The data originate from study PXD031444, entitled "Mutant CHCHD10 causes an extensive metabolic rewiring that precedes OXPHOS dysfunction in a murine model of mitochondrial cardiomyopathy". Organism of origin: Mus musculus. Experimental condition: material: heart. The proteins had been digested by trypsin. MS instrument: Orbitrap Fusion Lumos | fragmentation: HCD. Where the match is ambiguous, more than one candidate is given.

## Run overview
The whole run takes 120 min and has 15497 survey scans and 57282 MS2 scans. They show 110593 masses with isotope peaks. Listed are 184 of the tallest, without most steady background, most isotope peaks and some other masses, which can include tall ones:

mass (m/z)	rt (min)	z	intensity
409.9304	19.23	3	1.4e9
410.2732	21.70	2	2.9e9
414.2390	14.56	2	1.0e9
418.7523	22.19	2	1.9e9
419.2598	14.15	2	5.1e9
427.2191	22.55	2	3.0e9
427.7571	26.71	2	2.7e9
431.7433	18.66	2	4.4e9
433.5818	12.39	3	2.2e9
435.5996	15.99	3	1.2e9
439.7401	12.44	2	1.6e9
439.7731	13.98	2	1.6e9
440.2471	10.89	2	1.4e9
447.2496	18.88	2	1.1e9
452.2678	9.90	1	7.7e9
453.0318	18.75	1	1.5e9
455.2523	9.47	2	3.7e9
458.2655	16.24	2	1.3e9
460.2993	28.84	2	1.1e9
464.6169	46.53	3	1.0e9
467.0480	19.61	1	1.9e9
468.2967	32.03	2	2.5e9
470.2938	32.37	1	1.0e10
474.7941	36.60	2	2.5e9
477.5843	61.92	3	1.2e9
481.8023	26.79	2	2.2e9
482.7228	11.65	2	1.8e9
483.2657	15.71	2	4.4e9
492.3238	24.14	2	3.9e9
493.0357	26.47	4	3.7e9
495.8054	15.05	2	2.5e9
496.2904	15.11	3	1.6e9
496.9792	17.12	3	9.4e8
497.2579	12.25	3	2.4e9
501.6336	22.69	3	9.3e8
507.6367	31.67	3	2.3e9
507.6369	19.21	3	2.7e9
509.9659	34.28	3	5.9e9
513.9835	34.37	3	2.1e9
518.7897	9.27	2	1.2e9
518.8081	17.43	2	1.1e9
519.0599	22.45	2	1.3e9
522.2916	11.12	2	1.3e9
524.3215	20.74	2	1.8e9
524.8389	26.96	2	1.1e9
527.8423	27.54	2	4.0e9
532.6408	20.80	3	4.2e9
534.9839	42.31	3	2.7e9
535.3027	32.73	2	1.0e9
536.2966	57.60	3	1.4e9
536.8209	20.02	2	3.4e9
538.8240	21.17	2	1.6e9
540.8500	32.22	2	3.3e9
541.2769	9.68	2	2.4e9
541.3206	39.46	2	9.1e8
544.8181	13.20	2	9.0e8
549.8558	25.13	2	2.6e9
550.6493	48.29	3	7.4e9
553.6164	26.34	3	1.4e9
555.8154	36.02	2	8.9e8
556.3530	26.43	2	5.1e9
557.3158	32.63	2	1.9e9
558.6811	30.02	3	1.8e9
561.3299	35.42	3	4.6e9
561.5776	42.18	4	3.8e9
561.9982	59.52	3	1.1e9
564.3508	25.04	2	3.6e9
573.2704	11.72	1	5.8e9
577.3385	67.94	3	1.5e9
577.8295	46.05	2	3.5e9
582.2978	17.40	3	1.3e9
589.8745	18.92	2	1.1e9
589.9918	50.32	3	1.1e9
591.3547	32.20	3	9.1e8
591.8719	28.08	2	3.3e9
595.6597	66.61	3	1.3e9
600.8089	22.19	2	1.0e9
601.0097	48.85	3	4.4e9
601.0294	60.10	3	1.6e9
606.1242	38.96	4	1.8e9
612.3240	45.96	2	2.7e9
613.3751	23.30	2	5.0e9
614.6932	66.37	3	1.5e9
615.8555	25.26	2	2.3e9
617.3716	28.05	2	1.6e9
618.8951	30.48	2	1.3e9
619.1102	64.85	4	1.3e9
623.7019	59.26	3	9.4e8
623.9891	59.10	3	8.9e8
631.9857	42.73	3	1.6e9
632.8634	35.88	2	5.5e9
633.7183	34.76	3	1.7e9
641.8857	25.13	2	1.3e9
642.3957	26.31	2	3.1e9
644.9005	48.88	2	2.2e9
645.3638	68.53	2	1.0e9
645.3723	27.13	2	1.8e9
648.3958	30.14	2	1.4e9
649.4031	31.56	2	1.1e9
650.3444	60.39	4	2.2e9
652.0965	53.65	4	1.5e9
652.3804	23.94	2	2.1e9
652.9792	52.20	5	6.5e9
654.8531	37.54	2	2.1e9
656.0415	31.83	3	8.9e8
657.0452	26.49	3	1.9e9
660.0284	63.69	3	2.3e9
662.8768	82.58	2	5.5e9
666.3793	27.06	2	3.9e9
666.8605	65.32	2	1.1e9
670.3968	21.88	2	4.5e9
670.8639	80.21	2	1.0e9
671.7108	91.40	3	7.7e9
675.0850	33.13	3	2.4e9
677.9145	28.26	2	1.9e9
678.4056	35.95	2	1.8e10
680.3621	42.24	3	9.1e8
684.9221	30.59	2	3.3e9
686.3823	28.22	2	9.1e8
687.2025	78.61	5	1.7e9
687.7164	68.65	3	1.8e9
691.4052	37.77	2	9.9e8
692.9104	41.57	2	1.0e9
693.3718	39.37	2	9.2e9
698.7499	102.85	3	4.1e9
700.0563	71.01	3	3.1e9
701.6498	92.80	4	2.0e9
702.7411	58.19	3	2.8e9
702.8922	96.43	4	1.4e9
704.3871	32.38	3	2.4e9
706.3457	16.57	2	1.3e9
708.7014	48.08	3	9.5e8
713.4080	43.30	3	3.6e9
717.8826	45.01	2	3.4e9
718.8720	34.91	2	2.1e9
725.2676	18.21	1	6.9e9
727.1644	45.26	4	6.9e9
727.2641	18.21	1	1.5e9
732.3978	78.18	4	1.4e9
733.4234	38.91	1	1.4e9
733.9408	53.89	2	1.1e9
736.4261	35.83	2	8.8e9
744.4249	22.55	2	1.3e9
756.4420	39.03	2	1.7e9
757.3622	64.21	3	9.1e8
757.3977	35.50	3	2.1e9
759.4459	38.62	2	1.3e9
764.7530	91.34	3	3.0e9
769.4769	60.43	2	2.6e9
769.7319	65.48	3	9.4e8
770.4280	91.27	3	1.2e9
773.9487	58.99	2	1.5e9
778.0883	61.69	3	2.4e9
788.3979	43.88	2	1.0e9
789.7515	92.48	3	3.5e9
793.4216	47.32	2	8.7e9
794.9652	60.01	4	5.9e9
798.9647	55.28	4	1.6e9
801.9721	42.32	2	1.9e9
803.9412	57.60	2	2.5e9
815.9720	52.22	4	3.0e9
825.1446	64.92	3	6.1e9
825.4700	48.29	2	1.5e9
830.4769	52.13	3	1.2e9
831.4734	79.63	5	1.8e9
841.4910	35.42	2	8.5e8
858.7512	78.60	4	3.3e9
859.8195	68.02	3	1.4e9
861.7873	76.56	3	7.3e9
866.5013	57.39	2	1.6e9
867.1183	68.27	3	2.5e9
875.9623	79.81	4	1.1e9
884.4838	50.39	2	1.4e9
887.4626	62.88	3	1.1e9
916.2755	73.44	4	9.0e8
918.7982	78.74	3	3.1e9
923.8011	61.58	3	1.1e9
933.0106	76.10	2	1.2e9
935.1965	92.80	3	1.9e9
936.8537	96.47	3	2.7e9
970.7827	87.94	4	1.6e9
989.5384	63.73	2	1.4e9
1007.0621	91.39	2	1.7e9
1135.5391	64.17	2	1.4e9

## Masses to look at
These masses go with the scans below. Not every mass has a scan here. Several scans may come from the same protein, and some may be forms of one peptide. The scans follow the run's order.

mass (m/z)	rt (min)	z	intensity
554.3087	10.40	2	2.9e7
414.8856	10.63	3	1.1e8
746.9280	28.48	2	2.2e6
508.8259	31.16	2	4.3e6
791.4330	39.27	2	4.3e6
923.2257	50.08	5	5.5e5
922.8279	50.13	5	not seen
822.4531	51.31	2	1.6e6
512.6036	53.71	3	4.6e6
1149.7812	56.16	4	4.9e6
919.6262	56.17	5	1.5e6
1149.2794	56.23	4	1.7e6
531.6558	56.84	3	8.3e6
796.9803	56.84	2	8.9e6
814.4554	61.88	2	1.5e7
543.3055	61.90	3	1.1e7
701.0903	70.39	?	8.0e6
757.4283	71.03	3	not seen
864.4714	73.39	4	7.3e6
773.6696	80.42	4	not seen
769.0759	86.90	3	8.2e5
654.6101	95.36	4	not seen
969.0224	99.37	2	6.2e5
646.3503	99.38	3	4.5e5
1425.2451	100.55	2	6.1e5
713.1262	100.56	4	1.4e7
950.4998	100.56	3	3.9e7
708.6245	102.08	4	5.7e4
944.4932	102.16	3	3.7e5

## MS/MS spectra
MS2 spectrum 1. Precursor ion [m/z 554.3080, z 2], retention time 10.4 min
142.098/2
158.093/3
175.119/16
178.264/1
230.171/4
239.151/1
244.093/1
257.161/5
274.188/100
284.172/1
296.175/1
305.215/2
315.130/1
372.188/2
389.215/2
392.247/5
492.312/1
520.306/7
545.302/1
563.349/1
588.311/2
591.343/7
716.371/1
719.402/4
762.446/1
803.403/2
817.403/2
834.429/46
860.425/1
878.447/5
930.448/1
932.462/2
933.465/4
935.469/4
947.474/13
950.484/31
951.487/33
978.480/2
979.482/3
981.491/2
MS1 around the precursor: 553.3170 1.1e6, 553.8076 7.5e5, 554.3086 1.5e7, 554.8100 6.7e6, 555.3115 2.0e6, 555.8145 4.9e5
Candidate: [+304.2071]-SQAQDVR
Estimated confidence: near certain
Other contenders: none in contention
Explained peaks:
y1-NH3	158.093
y1	175.119
QD internal	244.093
y2-NH3	257.161
y2	274.188
cleaved tag	305.215
AQD internal	315.130
y3-NH3	372.188
y3	389.215
b1	392.247
a2	492.312
b2	520.306
precursor-H2O++	545.302
a3	563.349
y5	588.311
b3	591.343
y6	716.371
b4	719.402
b5-NH3	817.403
b5	834.429

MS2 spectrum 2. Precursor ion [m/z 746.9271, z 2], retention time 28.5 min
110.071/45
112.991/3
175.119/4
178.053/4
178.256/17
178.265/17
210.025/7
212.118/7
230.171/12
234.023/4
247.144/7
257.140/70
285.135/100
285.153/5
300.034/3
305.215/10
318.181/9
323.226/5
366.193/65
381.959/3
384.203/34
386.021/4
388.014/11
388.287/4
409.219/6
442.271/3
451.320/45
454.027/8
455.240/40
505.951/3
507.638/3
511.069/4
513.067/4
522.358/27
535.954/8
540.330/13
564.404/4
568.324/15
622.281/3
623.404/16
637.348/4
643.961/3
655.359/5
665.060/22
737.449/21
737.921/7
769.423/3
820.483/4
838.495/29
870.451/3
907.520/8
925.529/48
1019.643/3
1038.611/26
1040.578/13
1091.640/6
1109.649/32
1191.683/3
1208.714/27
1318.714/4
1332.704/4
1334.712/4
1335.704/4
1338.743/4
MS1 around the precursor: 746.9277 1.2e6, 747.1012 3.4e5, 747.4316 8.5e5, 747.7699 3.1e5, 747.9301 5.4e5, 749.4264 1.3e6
Candidate: HFVALSTNTAK[+304.2071]
Estimated confidence: near certain
Other contenders: none in contention
Explained peaks:
immonium H	110.071
FV internal	247.144
a2	257.140
b2	285.135
cleaved tag	305.215
FVA internal	318.181
b3-H2O	366.193
b3	384.203
y1	451.320
b4	455.240
y2	522.358
a5	540.330
b5	568.324
y3	623.404
b6-H2O	637.348
b6	655.359
y4	737.449
precursor-H2O++	737.921
y5-H2O	820.483
y5	838.495
b8	870.451
y6-H2O	907.520
y6	925.529
y7	1038.611
y8-H2O	1091.640
y8	1109.649
y9-NH3	1191.683
y9	1208.714

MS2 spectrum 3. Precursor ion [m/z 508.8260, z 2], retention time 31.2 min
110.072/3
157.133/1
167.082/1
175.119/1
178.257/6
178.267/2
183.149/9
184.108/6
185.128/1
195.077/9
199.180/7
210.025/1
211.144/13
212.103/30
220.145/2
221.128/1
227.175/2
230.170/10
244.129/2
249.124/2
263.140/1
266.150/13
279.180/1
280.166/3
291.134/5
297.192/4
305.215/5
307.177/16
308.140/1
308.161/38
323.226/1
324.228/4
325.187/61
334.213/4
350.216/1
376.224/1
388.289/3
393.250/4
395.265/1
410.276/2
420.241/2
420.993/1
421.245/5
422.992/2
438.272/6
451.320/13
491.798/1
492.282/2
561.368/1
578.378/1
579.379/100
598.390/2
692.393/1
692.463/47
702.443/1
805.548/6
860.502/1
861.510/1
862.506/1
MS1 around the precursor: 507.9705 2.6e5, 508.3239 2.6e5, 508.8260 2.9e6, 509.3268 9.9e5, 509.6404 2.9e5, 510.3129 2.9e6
Candidate: NPLIAGK[+304.2071]
Estimated confidence: very likely
Other contenders: none in contention
Explained peaks:
IA-CO internal	157.133
PL-CO internal	183.149
a2	184.108
IA internal	185.128
b2-NH3	195.077
LI-CO internal	199.180
PL internal	211.144
b2	212.103
LI internal	227.175
a3	297.192
cleaved tag	305.215
b3-H2O	307.177
b3-NH3	308.161
PLI internal	324.228
b3	325.187
PLIA internal	395.265
a4	410.276
b4-NH3	421.245
b4	438.272
y1	451.320
b5-NH3	492.282
y3-H2O	561.368
y3	579.379
y4	692.463
y5	805.548

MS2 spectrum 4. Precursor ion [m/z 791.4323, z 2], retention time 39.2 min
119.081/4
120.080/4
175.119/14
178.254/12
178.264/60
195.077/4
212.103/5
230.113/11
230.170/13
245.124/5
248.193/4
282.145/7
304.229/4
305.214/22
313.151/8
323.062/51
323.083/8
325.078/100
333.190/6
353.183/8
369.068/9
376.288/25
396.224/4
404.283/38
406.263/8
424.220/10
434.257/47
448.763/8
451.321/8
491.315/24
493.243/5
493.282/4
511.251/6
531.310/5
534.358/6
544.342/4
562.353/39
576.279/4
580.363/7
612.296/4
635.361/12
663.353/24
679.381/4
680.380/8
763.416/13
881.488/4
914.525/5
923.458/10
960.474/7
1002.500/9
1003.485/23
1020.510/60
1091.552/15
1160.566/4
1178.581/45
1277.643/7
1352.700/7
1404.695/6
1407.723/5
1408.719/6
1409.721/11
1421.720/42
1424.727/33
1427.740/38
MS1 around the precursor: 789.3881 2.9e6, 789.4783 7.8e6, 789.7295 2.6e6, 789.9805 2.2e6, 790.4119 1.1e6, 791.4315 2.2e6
Candidate: [+304.2071]-VSAPPSAASTFSR
Estimated confidence: near certain
Other contenders: none in contention
Explained peaks:
immonium F	120.080
y1	175.119
SAA-H2O internal	212.103
SAA internal	230.113
y2-NH3	245.124
PPS internal	282.145
cleaved tag	305.214
SAPP internal	353.183
a1	376.288
b1	404.283
PPSAA internal	424.220
b2	491.315
y4-NH3	493.243
PPSAAS internal	511.251
a3	534.358
b3-H2O	544.342
b3	562.353
b7	914.525
y9	923.458
y10-H2O	1002.500
y10-NH3	1003.485
y10	1020.510
y11	1091.552
y12-H2O	1160.566
y12	1178.581

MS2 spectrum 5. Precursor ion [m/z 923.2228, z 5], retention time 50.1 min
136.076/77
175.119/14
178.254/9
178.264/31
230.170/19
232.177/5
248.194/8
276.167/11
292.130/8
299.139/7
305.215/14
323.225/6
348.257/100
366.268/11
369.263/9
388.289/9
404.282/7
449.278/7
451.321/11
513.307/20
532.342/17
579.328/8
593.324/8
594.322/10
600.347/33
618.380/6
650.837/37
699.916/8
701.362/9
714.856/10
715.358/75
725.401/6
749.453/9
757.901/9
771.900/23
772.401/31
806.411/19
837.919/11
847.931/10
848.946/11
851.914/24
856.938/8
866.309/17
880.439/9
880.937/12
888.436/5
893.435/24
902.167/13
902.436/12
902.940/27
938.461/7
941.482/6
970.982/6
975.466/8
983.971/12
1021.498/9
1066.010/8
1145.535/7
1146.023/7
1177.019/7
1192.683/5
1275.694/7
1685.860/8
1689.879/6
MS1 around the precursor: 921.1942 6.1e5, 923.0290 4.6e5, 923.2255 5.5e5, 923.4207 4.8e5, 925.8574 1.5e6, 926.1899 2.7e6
Candidate: [+304.2071]-K[+304.2071]C[+57.0215]QC[+57.0215]DELC[+57.0215]TYYQSC[+57.0215]C[+57.0215]ADYM[+15.9949]EQC[+57.0215]K[+304.2071]PQVTR at M+2
Estimated confidence: likely
Other contenders: [+304.2071]-K[+304.2071]C[+57.0215]QC[+57.0215]DELC[+57.0215]TYYQ[+0.9840]SC[+57.0215]C[+57.0215]ADYM[+15.9949]EQC[+57.0215]K[+304.2071]PQVTR at M+1 (long shot); [+304.2071]-K[+304.2071]C[+57.0215]QC[+57.0215]DELC[+57.0215]TYYQSC[+57.0215]C[+57.0215]ADYM[+15.9949]EQ[+0.9840]C[+57.0215]K[+304.2071]PQVTR at M+1 (long shot)
Explained peaks (best match):
immonium Y	136.076
y1	175.119
y2	276.167
YQ internal	292.130
cleaved tag	305.215
b1++	369.263
b2++	449.278
b3++	513.307
b4++	593.324
y5	600.347
b5++	650.837
b6++	715.358
y9++	725.401
b7++	771.900
b7++ isotope	772.401
b8++	851.914
y11++	880.439
y11++ isotope	880.937
b9-H2O++	893.435
b9++	902.436
b9++ isotope	902.940
b10-NH3++	975.466
b10++	983.971
y16++	1177.019
y7	1192.683

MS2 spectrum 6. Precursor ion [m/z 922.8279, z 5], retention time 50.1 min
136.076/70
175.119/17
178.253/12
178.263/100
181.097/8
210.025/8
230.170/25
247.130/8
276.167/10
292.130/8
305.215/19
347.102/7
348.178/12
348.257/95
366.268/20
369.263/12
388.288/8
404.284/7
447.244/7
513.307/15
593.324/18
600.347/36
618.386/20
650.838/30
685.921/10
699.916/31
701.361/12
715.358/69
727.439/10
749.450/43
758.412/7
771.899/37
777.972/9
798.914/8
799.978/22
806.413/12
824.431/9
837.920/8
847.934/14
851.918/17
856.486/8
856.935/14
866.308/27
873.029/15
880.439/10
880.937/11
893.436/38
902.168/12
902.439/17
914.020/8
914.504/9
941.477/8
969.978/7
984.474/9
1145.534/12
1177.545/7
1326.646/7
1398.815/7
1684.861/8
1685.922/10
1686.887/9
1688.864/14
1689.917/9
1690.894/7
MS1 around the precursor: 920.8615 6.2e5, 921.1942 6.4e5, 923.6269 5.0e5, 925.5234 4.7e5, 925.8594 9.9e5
Candidate: [+304.2071]-K[+304.2071]C[+57.0215]QC[+57.0215]DELC[+57.0215]TYYQSC[+57.0215]C[+57.0215]ADYM[+15.9949]EQC[+57.0215]K[+304.2071]PQVTR
Estimated confidence: very likely
Other contenders: none in contention
Explained peaks:
immonium Y	136.076
y1	175.119
y2	276.167
cleaved tag	305.215
C[+57.0215]AD internal	347.102
b1++	369.263
b3++	513.307
b4++	593.324
y5	600.347
b5++	650.838
b6++	715.358
b7++	771.899
y10++	798.914
b8++	851.918
y11++	880.439
y11++ isotope	880.937
b9-H2O++	893.436
b9++	902.439

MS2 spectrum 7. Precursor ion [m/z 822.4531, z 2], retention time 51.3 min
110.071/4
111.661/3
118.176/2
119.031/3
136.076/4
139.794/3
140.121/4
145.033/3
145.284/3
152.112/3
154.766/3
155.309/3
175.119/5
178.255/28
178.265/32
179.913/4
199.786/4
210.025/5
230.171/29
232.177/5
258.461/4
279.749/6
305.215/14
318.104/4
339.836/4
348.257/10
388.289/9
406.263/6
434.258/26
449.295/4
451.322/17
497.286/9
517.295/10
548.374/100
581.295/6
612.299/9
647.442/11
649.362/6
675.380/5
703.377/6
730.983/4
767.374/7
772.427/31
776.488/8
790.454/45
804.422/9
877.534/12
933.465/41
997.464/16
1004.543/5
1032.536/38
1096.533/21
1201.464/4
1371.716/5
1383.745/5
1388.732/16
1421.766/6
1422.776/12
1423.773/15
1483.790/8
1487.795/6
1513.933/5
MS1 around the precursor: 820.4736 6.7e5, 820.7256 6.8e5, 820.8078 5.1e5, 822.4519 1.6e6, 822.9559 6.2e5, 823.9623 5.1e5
Candidate: [+304.2071]-EM[+15.9949]WTEVPK[+304.2071]
Estimated confidence: near certain
Other contenders: none in contention
Explained peaks:
cleaved tag	305.215
a1	406.263
b1	434.258
y1	451.322
b2-CH4SO	517.295
y2	548.374
b2	581.295
y3	647.442
b3-CH4SO	703.377
b3	767.374
y4	776.488
precursor-CH4SO++	790.454
b4-CH4SO	804.422
y5	877.534
b5-CH4SO	933.465
b5	997.464
b6-CH4SO	1032.536
b6	1096.533

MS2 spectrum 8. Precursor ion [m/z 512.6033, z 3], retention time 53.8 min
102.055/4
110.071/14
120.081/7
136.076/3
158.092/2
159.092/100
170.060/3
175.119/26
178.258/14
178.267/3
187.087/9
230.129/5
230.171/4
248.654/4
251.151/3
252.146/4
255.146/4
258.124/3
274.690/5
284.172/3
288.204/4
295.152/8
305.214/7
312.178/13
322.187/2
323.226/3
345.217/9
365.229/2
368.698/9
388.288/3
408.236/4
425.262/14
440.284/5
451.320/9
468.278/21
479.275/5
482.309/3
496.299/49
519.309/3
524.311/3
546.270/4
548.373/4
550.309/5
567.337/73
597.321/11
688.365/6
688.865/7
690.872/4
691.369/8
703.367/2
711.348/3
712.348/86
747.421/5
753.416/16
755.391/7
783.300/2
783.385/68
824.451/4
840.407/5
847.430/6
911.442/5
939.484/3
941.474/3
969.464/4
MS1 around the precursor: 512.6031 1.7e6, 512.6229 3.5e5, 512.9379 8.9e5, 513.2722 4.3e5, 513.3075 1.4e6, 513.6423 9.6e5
Candidate: [+304.2071]-YEDAWAALHR
Estimated confidence: near certain
Other contenders: none in contention
Explained peaks:
immonium E	102.055
immonium H	110.071
immonium Y	136.076
y1-NH3	158.092
immonium W	159.092
y1	175.119
AW-CO internal	230.129
y4++	248.654
LH internal	251.151
AW internal	258.124
y5++	284.172
y2-NH3	295.152
cleaved tag	305.214
y2	312.178
ALH internal	322.187
y6-NH3++	368.698
y3-NH3	408.236
y3	425.262
a1	440.284
b1	468.278
y4-NH3	479.275
y4	496.299
y5-NH3	550.309
y5	567.337
b2	597.321
b3	712.348
y6	753.416
a4	755.391
b4	783.385
y7	824.451
y8	939.484
a5	941.474
b5	969.464

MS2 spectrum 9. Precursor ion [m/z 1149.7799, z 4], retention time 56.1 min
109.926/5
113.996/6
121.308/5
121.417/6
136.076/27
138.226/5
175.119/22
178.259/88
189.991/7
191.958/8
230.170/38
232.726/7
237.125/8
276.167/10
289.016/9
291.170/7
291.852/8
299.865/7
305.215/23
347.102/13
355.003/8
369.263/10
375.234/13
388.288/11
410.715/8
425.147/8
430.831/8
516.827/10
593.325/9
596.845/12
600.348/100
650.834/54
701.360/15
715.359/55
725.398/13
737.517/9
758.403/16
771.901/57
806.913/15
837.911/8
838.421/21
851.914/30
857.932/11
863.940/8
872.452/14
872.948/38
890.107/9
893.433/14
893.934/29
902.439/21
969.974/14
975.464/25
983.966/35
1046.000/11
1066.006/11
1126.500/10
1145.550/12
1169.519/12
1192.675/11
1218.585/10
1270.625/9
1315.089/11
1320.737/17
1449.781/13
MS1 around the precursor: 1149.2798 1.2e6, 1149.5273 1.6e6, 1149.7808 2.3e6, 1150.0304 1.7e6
Candidate: [+304.2071]-K[+304.2071]C[+57.0215]QC[+57.0215]DELC[+57.0215]TYYQSC[+57.0215]C[+57.0215]ADYMEQC[+57.0215]K[+304.2071]PQVTR at M+2
Estimated confidence: very likely
Other contenders: [+304.2071]-K[+304.2071]C[+57.0215]QC[+57.0215]DELC[+57.0215]TYYQ[+0.9840]SC[+57.0215]C[+57.0215]ADYMEQC[+57.0215]K[+304.2071]PQVTR at M+1 (long shot)
Explained peaks (best match):
immonium Y	136.076
y1	175.119
y2	276.167
cleaved tag	305.215
C[+57.0215]AD internal	347.102
b1++	369.263
y3	375.234
C[+57.0215]TY internal	425.147
y6++	516.827
b4++	593.325
y7++	596.845
y5	600.348
b5++	650.834
b6++	715.359
y9++	725.398
b1	737.517
b7++	771.901
b8++	851.914
y11-NH3++	863.940
y11++	872.452
y11++ isotope	872.948
b9-H2O++	893.433
b9-NH3++	893.934
b9++	902.439
b10-NH3++	975.464
b10++	983.966
y7	1192.675
y8	1320.737
y9	1449.781

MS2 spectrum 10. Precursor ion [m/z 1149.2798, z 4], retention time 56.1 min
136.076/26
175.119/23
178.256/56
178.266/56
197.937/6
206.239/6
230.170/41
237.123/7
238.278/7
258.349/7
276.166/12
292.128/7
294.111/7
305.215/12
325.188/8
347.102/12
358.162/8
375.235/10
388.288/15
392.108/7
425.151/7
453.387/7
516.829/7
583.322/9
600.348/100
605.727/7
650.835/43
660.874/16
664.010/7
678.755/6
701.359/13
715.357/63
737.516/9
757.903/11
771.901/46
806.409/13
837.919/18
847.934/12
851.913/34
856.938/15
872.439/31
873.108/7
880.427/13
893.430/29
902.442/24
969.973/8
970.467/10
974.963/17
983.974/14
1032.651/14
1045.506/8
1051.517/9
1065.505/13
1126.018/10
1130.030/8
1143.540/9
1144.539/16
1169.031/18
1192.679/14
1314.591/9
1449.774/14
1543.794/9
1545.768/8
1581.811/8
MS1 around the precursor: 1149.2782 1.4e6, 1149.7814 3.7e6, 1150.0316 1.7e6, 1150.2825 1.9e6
Compared with scan 6, this peptide measures about 16.01 Da lighter. Shared peaks include that scan's b5++, b6++, b7++, b8++, b9++, y1, y2 and y5. Shifted by that mass, divided by the ion's charge: that scan's y11++ to 872.439.
Candidate: [+304.2071]-K[+304.2071]C[+57.0215]QC[+57.0215]DELC[+57.0215]TYYQSC[+57.0215]C[+57.0215]ADYMEQC[+57.0215]K[+304.2071]PQVTR
Estimated confidence: near certain
Other contenders: none in contention
Explained peaks:
immonium Y	136.076
y1	175.119
y2	276.166
YQ internal	292.128
cleaved tag	305.215
PQV internal	325.188
C[+57.0215]AD internal	347.102
DEL internal	358.162
y3	375.235
C[+57.0215]C[+57.0215]A internal	392.108
C[+57.0215]TY internal	425.151
y6++	516.829
y5-NH3	583.322
y5	600.348
b5++	650.835
y8++	660.874
b6++	715.357
b1	737.516
b7++	771.901
b8++	851.913
y11++	872.439
b9-H2O++	893.430
b9++	902.442
b10-H2O++	974.963
b10++	983.974
y6	1032.651
y14++	1045.506
b11++	1065.505
y16++	1169.031
y7	1192.679
y18++	1314.591
y9	1449.774

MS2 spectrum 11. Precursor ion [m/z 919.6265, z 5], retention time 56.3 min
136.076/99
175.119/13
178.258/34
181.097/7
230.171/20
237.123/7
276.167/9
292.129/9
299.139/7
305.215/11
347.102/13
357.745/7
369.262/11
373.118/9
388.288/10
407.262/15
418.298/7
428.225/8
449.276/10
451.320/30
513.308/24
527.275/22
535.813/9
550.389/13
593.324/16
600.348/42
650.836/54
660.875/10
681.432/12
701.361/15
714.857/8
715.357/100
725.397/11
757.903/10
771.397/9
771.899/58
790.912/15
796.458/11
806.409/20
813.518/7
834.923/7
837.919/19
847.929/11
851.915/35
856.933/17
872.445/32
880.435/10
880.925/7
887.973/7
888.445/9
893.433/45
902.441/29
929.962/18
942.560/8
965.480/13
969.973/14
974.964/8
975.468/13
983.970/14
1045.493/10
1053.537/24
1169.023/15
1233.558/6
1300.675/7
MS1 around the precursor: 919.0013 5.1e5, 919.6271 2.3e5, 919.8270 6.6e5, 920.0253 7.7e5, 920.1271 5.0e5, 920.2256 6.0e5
The same neutral mass as scan 10, at another charge and at about the same time. The peaks in common include that scan's b10++, y1, y2, y5, y8++, y11++, y14++ and y16++.
Candidate: [+304.2071]-K[+304.2071]C[+57.0215]QC[+57.0215]DELC[+57.0215]TYYQSC[+57.0215]C[+57.0215]ADYMEQC[+57.0215]K[+304.2071]PQVTR
Estimated confidence: near certain
Other contenders: none in contention
Explained peaks:
immonium Y	136.076
y1	175.119
y2	276.167
YQ internal	292.129
cleaved tag	305.215
C[+57.0215]AD internal	347.102
b1++	369.262
b2++	449.276
b3++	513.308
b4++	593.324
y5	600.348
b5++	650.836
y8++	660.875
b6++	715.357
y9++	725.397
b7++	771.899
y10++	790.912
b8++	851.915
y11++	872.445
b9-H2O++	893.433
b9++	902.441
y12++	929.962
y13++	965.480
b10-H2O++	974.964
b10-H2O++ isotope	975.468
b10++	983.970
y14++	1045.493
y16++	1169.023
b5	1300.675

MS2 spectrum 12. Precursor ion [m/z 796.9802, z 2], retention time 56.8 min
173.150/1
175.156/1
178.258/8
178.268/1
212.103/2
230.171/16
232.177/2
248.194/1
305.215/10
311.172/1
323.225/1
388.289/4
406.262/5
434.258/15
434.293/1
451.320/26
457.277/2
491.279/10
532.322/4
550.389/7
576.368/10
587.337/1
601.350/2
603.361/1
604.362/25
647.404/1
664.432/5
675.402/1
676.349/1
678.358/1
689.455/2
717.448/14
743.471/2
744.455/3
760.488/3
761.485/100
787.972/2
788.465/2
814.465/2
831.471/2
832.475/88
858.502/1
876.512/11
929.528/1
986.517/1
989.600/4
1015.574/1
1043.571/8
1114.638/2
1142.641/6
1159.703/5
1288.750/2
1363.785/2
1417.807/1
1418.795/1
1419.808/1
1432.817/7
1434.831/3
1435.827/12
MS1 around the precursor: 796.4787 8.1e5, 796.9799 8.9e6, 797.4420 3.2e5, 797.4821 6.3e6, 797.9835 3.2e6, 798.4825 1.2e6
Candidate: [+304.2071]-EGLLDPNVK[+304.2071]
Estimated confidence: near certain
Other contenders: none in contention
Explained peaks:
PN internal	212.103
cleaved tag	305.215
PNV internal	311.172
a1	406.262
b1	434.258
y1-NH3	434.293
y1	451.320
b2	491.279
y2	550.389
a3	576.368
b3	604.362
y3-NH3	647.404
y3	664.432
a4	689.455
b4	717.448
y4-H2O	743.471
y4-NH3	744.455
y4	761.485
precursor-H2O++	787.972
precursor-NH3++	788.465
b5-H2O	814.465
b5	832.475
y5-H2O	858.502
y5	876.512
b6	929.528
y6	989.600
a7	1015.574
b7	1043.571
a8	1114.638
b8	1142.641
y8	1159.703

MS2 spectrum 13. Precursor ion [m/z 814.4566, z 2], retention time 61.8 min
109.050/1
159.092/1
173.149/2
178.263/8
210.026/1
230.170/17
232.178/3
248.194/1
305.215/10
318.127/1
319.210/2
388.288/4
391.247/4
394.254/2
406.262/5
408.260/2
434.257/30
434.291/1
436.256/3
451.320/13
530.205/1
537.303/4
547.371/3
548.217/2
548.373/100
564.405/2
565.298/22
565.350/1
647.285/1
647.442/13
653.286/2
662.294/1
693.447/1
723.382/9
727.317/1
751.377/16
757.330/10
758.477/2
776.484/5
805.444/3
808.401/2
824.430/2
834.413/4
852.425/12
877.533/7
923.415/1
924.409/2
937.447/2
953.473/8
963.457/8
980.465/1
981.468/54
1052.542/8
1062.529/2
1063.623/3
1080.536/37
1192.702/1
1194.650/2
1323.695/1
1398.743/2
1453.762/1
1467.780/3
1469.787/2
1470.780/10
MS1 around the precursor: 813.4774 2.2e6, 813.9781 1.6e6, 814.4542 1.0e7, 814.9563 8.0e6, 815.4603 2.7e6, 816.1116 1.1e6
Compared with scan 7, this peptide measures about 15.99 Da lighter. Shared peaks include scan 7's b1, y1, y2, y3, y4 and y5. Shifted by that mass: that scan's b2 to 565.298, b3 to 751.377, b5 to 981.468, b6 to 1080.536.
Candidate: [+304.2071]-EMWTEVPK[+304.2071]
Estimated confidence: near certain
Other contenders: none in contention
Explained peaks:
immonium W	159.092
cleaved tag	305.215
MW internal	318.127
a1	406.262
b1	434.257
y1-NH3	434.291
y1	451.320
a2	537.303
MWTE internal	548.217
y2	548.373
b2	565.298
y3	647.442
a3	723.382
b3	751.377
y4-H2O	758.477
y4	776.484
precursor-H2O++	805.444
a4	824.430
b4-H2O	834.413
b4	852.425
y5	877.533
a5	953.473
b5-H2O	963.457
b5	981.468
a6	1052.542
b6-H2O	1062.529
b6	1080.536
y7	1194.650

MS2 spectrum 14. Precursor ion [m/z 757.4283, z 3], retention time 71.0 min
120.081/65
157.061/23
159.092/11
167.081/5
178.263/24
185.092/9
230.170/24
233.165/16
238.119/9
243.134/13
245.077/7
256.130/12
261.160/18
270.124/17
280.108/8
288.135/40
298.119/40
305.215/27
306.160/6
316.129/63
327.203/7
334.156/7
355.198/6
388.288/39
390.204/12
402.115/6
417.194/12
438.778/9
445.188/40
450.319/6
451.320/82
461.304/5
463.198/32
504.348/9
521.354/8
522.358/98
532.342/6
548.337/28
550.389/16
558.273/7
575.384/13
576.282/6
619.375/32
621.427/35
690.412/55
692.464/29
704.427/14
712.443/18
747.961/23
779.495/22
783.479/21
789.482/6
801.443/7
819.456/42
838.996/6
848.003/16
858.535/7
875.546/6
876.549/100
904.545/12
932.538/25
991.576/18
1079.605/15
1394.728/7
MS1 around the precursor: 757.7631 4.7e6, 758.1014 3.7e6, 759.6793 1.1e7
Candidate: EWFLEAAK[+304.2071]DPSAVAK[+304.2071]
Estimated confidence: near certain
Other contenders: none in contention
Explained peaks:
immonium F	120.081
immonium W	159.092
PS-H2O internal	167.081
PS internal	185.092
FL-CO internal	233.165
PSA-H2O internal	238.119
LE internal	243.134
PSA internal	256.130
FL internal	261.160
a2	288.135
b2-H2O	298.119
cleaved tag	305.215
WF-CO internal	306.160
b2	316.129
WF internal	334.156
PSAV internal	355.198
FLE internal	390.204
y6++	438.778
b3-H2O	445.188
y1	451.320
b3	463.198
y2-H2O	504.348
y2	522.358
K[+304.2071]D internal	548.337
b4-H2O	558.273
AAK[+304.2071] internal	575.384
b4	576.282
AK[+304.2071]D internal	619.375
y3	621.427
AAK[+304.2071]D internal	690.412
y4	692.464
EAAK[+304.2071] internal	704.427
y8++	712.443
y9++	747.961
y5	779.495
y10++	783.479
y11-H2O++	838.996
y11++	848.003
y6-H2O	858.535
y6	876.549
y12++	904.545
y7	991.576
b9	1394.728

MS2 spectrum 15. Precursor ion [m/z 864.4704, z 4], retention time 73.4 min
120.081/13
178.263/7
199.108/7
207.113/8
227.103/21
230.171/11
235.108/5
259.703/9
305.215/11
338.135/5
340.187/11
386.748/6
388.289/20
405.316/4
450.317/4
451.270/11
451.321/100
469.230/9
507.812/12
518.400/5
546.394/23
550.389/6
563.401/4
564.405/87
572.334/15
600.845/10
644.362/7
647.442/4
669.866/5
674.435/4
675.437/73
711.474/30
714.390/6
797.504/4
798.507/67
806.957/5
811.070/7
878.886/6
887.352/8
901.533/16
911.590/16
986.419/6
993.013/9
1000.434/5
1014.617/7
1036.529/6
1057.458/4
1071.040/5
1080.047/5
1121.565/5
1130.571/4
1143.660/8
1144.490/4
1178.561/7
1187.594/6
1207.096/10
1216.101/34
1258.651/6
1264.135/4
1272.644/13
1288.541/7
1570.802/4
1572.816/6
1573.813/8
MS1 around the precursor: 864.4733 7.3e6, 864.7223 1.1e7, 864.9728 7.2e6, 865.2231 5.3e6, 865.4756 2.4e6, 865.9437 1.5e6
Candidate: K[+304.2071]IEPELEGSSAVTSHDSSTNGLISFIK[+304.2071]
Estimated confidence: very likely
Other contenders: [+304.2071]-KIEPELEGSSAVTSHDSSTNGLISFIK[+304.2071] (long shot)
Explained peaks (best match):
immonium F	120.081
EP-CO internal	199.108
SF-CO internal	207.113
EP internal	227.103
SF internal	235.108
cleaved tag	305.215
IEP internal	340.187
b4++	386.748
a1	405.316
b5++	451.270
y1	451.321
IEPE internal	469.230
b6++	507.812
a2	518.400
b2	546.394
y2	564.405
b7++	572.334
b8++	600.845
b9++	644.362
a3	647.442
b3	675.437
y3	711.474
b11-H2O++	714.390
y4	798.507
b21+++	811.070
b5	901.533
y5	911.590
b16++	993.013
b6	1014.617
b17++	1036.529
b18-H2O++	1071.040
b18++	1080.047
b19-H2O++	1121.565
b19++	1130.571
b7	1143.660
b20++	1187.594
b21-H2O++	1207.096
b21++	1216.101
b22-NH3++	1264.135
b22++	1272.644

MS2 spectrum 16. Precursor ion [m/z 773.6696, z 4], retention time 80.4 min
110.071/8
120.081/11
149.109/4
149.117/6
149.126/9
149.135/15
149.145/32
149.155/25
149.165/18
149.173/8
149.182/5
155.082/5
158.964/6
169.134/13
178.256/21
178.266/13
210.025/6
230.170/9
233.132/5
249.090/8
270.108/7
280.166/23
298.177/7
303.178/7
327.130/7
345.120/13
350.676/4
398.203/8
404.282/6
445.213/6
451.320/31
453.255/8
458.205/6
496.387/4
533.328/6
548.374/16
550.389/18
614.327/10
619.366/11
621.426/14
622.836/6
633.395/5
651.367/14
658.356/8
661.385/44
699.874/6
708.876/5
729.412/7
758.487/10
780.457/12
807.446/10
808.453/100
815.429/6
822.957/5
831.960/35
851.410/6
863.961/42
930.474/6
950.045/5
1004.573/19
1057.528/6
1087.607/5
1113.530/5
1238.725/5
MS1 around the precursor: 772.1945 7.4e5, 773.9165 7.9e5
Candidate: [+304.2071]-VEGAFPVTM[+15.9949]LPGDGVGPELM[+15.9949]HAVK[+304.2071]
Estimated confidence: near certain
Other contenders: none in contention
Explained peaks:
immonium H	110.071
immonium F	120.081
PG internal	155.082
TM[+15.9949] internal	249.090
PGD internal	270.108
PVT-H2O internal	280.166
PVT internal	298.177
PGDG internal	327.130
b1	404.282
PVTM[+15.9949] internal	445.213
y1	451.320
b2	533.328
y2	550.389
y9-CH4SO++	619.366
y3	621.426
y9++	651.367
b4	661.385
y11++	729.412
y4	758.487
a5	780.457
b5	808.453
y13++	815.429
y14-CH4SO++	831.960
y14++	863.961
b7	1004.573
b8-H2O	1087.607

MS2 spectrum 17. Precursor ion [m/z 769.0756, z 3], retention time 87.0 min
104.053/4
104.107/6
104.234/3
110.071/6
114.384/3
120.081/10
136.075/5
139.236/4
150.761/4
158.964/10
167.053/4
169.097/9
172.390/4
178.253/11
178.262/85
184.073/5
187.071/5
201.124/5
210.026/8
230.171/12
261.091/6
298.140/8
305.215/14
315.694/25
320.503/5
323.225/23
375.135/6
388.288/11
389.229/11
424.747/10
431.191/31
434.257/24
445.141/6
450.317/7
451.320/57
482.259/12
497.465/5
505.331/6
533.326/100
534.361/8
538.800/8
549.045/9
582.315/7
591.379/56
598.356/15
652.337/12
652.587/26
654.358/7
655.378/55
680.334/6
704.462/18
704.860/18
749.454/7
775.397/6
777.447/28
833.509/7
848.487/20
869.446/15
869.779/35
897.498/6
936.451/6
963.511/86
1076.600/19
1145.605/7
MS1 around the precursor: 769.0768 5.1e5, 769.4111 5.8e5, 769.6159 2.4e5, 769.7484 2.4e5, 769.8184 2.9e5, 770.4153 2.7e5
Candidate: [+304.2071]-EVPFADLSNMEIGM[+15.9949]K[+304.2071]
Estimated confidence: near certain
Other contenders: none in contention
Explained peaks:
immonium M	104.053
immonium F	120.081
AD internal	187.071
LS internal	201.124
ME internal	261.091
cleaved tag	305.215
NME internal	375.135
PFAD internal	431.191
b1	434.257
y1	451.320
a2	505.331
b2	533.326
y2-CH4SO	534.361
y3-CH4SO	591.379
y2	598.356
y3	655.378
y4-CH4SO	704.462
a4	749.454
b4	777.447
y5-CH4SO	833.509
b5	848.487
y5	897.498
b6	963.511
b7	1076.600

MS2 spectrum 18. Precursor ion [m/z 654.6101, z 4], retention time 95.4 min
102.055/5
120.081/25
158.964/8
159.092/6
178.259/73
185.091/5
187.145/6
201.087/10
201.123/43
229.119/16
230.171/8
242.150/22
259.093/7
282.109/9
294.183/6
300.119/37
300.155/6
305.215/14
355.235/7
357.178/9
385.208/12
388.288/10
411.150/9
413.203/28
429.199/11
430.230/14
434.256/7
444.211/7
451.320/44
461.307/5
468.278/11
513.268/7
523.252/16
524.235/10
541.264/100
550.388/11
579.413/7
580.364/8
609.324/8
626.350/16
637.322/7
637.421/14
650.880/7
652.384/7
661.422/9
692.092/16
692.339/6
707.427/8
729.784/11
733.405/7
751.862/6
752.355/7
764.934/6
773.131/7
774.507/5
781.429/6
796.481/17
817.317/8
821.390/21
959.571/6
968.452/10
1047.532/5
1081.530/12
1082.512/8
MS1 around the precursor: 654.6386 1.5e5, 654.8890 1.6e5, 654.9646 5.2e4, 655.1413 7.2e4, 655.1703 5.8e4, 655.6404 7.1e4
Candidate: [+304.2071]-EEEEFNTGPLSVLTQSVK[+304.2071]
Estimated confidence: very likely
Other contenders: none in contention
Explained peaks:
immonium E	102.055
immonium F	120.081
cleaved tag	305.215
b1	434.256
y1	451.320
y2	550.388
y3	637.421
b3	692.339
b4	821.390
b5	968.452

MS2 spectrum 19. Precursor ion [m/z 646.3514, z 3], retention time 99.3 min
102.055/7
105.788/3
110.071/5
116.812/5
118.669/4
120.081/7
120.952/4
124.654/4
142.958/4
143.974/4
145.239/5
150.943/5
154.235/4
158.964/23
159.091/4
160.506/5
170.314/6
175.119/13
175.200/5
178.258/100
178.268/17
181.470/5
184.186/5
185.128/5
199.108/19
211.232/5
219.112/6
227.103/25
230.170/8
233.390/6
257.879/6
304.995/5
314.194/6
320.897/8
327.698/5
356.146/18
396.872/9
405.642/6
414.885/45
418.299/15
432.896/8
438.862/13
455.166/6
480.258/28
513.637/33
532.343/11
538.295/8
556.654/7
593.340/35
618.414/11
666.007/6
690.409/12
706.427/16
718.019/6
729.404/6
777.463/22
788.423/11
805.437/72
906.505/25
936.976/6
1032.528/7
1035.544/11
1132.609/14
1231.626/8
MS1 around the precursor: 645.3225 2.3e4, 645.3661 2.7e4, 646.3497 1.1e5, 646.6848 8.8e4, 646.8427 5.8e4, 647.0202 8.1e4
Candidate: [+304.2071]-LNGTDPEEAILSAFR
Estimated confidence: near certain
Other contenders: none in contention
Explained peaks:
immonium E	102.055
immonium F	120.081
y1	175.119
PEE internal	356.146
b1	418.299
y4	480.258
b2	532.343
y5	593.340
b4	690.409
y6	706.427
y7	777.463
b5	805.437
y8	906.505
y9	1035.544
y10	1132.609
b9	1231.626

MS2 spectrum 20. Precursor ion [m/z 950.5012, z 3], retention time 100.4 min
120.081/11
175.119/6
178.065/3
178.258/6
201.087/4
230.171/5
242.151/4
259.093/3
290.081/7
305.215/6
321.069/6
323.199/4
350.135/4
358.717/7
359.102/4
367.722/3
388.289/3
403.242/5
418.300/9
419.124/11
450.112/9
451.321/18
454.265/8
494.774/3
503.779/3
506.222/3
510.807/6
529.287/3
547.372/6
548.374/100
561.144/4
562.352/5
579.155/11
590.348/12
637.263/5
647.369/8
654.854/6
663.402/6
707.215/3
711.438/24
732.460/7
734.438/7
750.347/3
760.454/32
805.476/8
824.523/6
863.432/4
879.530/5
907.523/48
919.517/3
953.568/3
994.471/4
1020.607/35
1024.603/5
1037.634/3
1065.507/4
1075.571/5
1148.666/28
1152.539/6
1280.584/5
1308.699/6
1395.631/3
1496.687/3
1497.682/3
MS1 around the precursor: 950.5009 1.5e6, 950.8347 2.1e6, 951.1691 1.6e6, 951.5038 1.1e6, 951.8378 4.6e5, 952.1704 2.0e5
Candidate: [+304.2071]-LGDGLFLQC[+57.0215]C[+57.0215]EEVAELYPK[+304.2071]
Estimated confidence: near certain
Other contenders: none in contention
Explained peaks:
immonium F	120.081
AE internal	201.087
LQ internal	242.151
EE internal	259.093
C[+57.0215]E internal	290.081
cleaved tag	305.215
C[+57.0215]C[+57.0215] internal	321.069
b1	418.300
C[+57.0215]EE internal	419.124
C[+57.0215]C[+57.0215]E internal	450.112
y1	451.321
y2	548.374
a3	562.352
C[+57.0215]C[+57.0215]EE internal	579.155
b3	590.348
b4	647.369
y3	711.438
a5	732.460
b5	760.454
y4	824.523
a6	879.530
b6	907.523
y5	953.568
b7	1020.607
y6	1024.603
b8	1148.666
b9	1308.699

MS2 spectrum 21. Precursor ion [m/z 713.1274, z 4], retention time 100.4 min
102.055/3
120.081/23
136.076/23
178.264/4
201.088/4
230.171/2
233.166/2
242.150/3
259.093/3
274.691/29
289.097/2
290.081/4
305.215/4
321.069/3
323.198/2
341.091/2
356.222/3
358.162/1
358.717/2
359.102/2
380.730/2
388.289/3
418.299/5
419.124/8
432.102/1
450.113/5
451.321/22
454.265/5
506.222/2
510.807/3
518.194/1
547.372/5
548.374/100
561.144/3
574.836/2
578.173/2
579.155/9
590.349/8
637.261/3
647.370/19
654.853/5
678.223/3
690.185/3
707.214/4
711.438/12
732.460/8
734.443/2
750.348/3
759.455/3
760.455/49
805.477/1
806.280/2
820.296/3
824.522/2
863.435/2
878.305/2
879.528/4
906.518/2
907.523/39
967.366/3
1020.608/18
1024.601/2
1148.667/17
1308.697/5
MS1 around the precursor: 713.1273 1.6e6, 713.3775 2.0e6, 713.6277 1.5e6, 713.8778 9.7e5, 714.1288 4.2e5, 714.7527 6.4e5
The same neutral mass as scan 20, at another charge and at about the same time. Recurring here: scan 20's b7, b8, b9, y1, y2, y3, y4 and y6.
Candidate: [+304.2071]-LGDGLFLQC[+57.0215]C[+57.0215]EEVAELYPK[+304.2071]
Estimated confidence: near certain
Other contenders: none in contention
Explained peaks:
immonium E	102.055
immonium F	120.081
immonium Y	136.076
AE internal	201.088
LQ internal	242.150
EE internal	259.093
y2++	274.691
QC[+57.0215] internal	289.097
C[+57.0215]E internal	290.081
cleaved tag	305.215
C[+57.0215]C[+57.0215] internal	321.069
y3++	356.222
EEV internal	358.162
b1	418.299
C[+57.0215]EE internal	419.124
C[+57.0215]C[+57.0215]E-H2O internal	432.102
C[+57.0215]C[+57.0215]E internal	450.113
y1	451.321
C[+57.0215]EEV internal	518.194
y2	548.374
QC[+57.0215]C[+57.0215]E internal	578.173
C[+57.0215]C[+57.0215]EE internal	579.155
b3	590.349
b4	647.370
y3	711.438
a5	732.460
b5	760.455
y4	824.522
a6	879.528
b6	907.523
b7	1020.608
y6	1024.601
b8	1148.667
b9	1308.697

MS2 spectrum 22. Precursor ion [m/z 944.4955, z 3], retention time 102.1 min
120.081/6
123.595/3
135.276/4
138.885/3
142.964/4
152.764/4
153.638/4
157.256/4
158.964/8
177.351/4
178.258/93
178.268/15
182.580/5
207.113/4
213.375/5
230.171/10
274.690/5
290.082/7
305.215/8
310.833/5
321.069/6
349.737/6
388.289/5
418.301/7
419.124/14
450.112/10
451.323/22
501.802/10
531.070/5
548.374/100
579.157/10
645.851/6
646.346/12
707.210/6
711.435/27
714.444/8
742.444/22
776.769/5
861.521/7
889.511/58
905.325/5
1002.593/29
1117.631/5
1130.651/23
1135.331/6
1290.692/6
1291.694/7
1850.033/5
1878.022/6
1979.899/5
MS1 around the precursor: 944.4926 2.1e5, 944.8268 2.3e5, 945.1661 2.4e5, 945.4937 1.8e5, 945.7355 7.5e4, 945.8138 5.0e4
Against scan 21, the neutral mass is about 18.02 Da lighter. Recurring here: scan 21's b1, y1, y2, y2++ and y3. Moved by the same mass: scan 21's b5 to 742.444, b6 to 889.511, b7 to 1002.593, b8 to 1130.651, b9 to 1290.692.
Candidate: [+304.2071]-LGD[-18.0106]GLFLQC[+57.0215]C[+57.0215]EEVAELYPK[+304.2071]
Estimated confidence: very likely
Other contenders: none in contention
Explained peaks:
immonium F	120.081
y2++	274.690
C[+57.0215]E internal	290.082
cleaved tag	305.215
C[+57.0215]C[+57.0215] internal	321.069
b1	418.301
C[+57.0215]EE internal	419.124
C[+57.0215]C[+57.0215]E internal	450.112
y1	451.323
y2	548.374
C[+57.0215]C[+57.0215]EE internal	579.157
y3	711.435
a5	714.444
b5	742.444
a6	861.521
b6	889.511
b7	1002.593
b8	1130.651
b9	1290.692
b9 isotope	1291.694

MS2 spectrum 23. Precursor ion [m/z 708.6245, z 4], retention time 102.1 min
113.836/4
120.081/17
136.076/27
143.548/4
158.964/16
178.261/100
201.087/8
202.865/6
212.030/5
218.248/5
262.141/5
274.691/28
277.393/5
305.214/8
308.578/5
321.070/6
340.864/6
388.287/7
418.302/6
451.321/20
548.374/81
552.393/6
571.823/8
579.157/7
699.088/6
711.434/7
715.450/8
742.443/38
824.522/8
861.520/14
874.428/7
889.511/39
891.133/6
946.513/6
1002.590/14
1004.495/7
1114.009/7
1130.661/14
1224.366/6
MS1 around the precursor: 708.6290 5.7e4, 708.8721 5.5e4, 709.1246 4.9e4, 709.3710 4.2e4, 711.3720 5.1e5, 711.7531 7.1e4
Same neutral mass as scan 22, at another charge and at about the same time. The peaks in common include scan 22's b5, b6, b7, b8, y1, y2, y2++ and y3.
Candidate: [+304.2071]-LGD[-18.0106]GLFLQC[+57.0215]C[+57.0215]EEVAELYPK[+304.2071]
Estimated confidence: very likely
Other contenders: none in contention
Explained peaks:
immonium F	120.081
immonium Y	136.076
AE internal	201.087
y2++	274.691
cleaved tag	305.214
C[+57.0215]C[+57.0215] internal	321.070
b1	418.302
y1	451.321
y2	548.374
C[+57.0215]C[+57.0215]EE internal	579.157
y3	711.434
b5	742.443
y4	824.522
a6	861.520
b6	889.511
b7	1002.590
b8	1130.661

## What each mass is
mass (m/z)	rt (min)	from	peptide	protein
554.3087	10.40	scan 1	[+304.2071]-SQAQDVR	Idh3b
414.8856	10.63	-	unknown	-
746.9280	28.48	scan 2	HFVALSTNTAK[+304.2071]	Gpi
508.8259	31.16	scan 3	NPLIAGK[+304.2071]	Snrpd2
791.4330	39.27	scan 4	[+304.2071]-VSAPPSAASTFSR	Synpo
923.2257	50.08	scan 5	[+304.2071]-K[+304.2071]C[+57.0215]QC[+57.0215]DELC[+57.0215]TYYQSC[+57.0215]C[+57.0215]ADYM[+15.9949]EQC[+57.0215]K[+304.2071]PQVTR at M+2 (uncertain)	Vtn
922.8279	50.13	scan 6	[+304.2071]-K[+304.2071]C[+57.0215]QC[+57.0215]DELC[+57.0215]TYYQSC[+57.0215]C[+57.0215]ADYM[+15.9949]EQC[+57.0215]K[+304.2071]PQVTR	Vtn
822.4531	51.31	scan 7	[+304.2071]-EM[+15.9949]WTEVPK[+304.2071]	Snrpd2
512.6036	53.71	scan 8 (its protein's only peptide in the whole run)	[+304.2071]-YEDAWAALHR	Dtnbp1 (rests on one peptide)
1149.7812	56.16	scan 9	[+304.2071]-K[+304.2071]C[+57.0215]QC[+57.0215]DELC[+57.0215]TYYQSC[+57.0215]C[+57.0215]ADYMEQC[+57.0215]K[+304.2071]PQVTR at M+2	Vtn
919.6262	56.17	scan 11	[+304.2071]-K[+304.2071]C[+57.0215]QC[+57.0215]DELC[+57.0215]TYYQSC[+57.0215]C[+57.0215]ADYMEQC[+57.0215]K[+304.2071]PQVTR	Vtn
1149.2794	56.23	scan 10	[+304.2071]-K[+304.2071]C[+57.0215]QC[+57.0215]DELC[+57.0215]TYYQSC[+57.0215]C[+57.0215]ADYMEQC[+57.0215]K[+304.2071]PQVTR	Vtn
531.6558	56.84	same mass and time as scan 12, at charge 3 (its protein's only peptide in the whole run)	[+304.2071]-EGLLDPNVK[+304.2071]	Eri3 (rests on one peptide)
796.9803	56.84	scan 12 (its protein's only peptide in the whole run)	[+304.2071]-EGLLDPNVK[+304.2071]	Eri3 (rests on one peptide)
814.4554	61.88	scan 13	[+304.2071]-EMWTEVPK[+304.2071]	Snrpd2
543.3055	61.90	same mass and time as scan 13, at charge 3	[+304.2071]-EMWTEVPK[+304.2071]	Snrpd2
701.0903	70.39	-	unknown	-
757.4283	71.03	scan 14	EWFLEAAK[+304.2071]DPSAVAK[+304.2071]	Gpi
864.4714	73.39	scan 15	K[+304.2071]IEPELEGSSAVTSHDSSTNGLISFIK[+304.2071] (site uncertain)	Gpi
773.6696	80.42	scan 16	[+304.2071]-VEGAFPVTM[+15.9949]LPGDGVGPELM[+15.9949]HAVK[+304.2071]	Idh3b
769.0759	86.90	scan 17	[+304.2071]-EVPFADLSNMEIGM[+15.9949]K[+304.2071]	Ilk
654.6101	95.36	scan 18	[+304.2071]-EEEEFNTGPLSVLTQSVK[+304.2071]	Snrpd2
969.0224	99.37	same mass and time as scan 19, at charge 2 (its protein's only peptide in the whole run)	[+304.2071]-LNGTDPEEAILSAFR	Myl7 (rests on one peptide)
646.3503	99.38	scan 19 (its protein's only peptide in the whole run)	[+304.2071]-LNGTDPEEAILSAFR	Myl7 (rests on one peptide)
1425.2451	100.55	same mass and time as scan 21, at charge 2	[+304.2071]-LGDGLFLQC[+57.0215]C[+57.0215]EEVAELYPK[+304.2071]	Idh3b
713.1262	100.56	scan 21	[+304.2071]-LGDGLFLQC[+57.0215]C[+57.0215]EEVAELYPK[+304.2071]	Idh3b
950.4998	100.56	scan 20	[+304.2071]-LGDGLFLQC[+57.0215]C[+57.0215]EEVAELYPK[+304.2071]	Idh3b
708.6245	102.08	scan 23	[+304.2071]-LGD[-18.0106]GLFLQC[+57.0215]C[+57.0215]EEVAELYPK[+304.2071]	Idh3b
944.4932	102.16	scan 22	[+304.2071]-LGD[-18.0106]GLFLQC[+57.0215]C[+57.0215]EEVAELYPK[+304.2071]	Idh3b

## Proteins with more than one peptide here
- Scans 1, 16, 20, 21, 22 and 23: 3 peptides of Isocitrate dehydrogenase [NAD] subunit, mitochondrial (Idh3b, Q91VA7). These scans cover residues 37-67 and 223-241 of its 384 residues.
- Scans 2, 14 and 15: 3 peptides of Glucose-6-phosphate isomerase (Gpi, P06745). These scans cover residues 227-252 and 524-550 of its 558 residues.
- Scans 3, 7, 13 and 18: 3 peptides of Small nuclear ribonucleoprotein Sm D2 (Snrpd2, P62317). These scans cover residues 20-37, 72-79 and 112-118 of its 118 residues.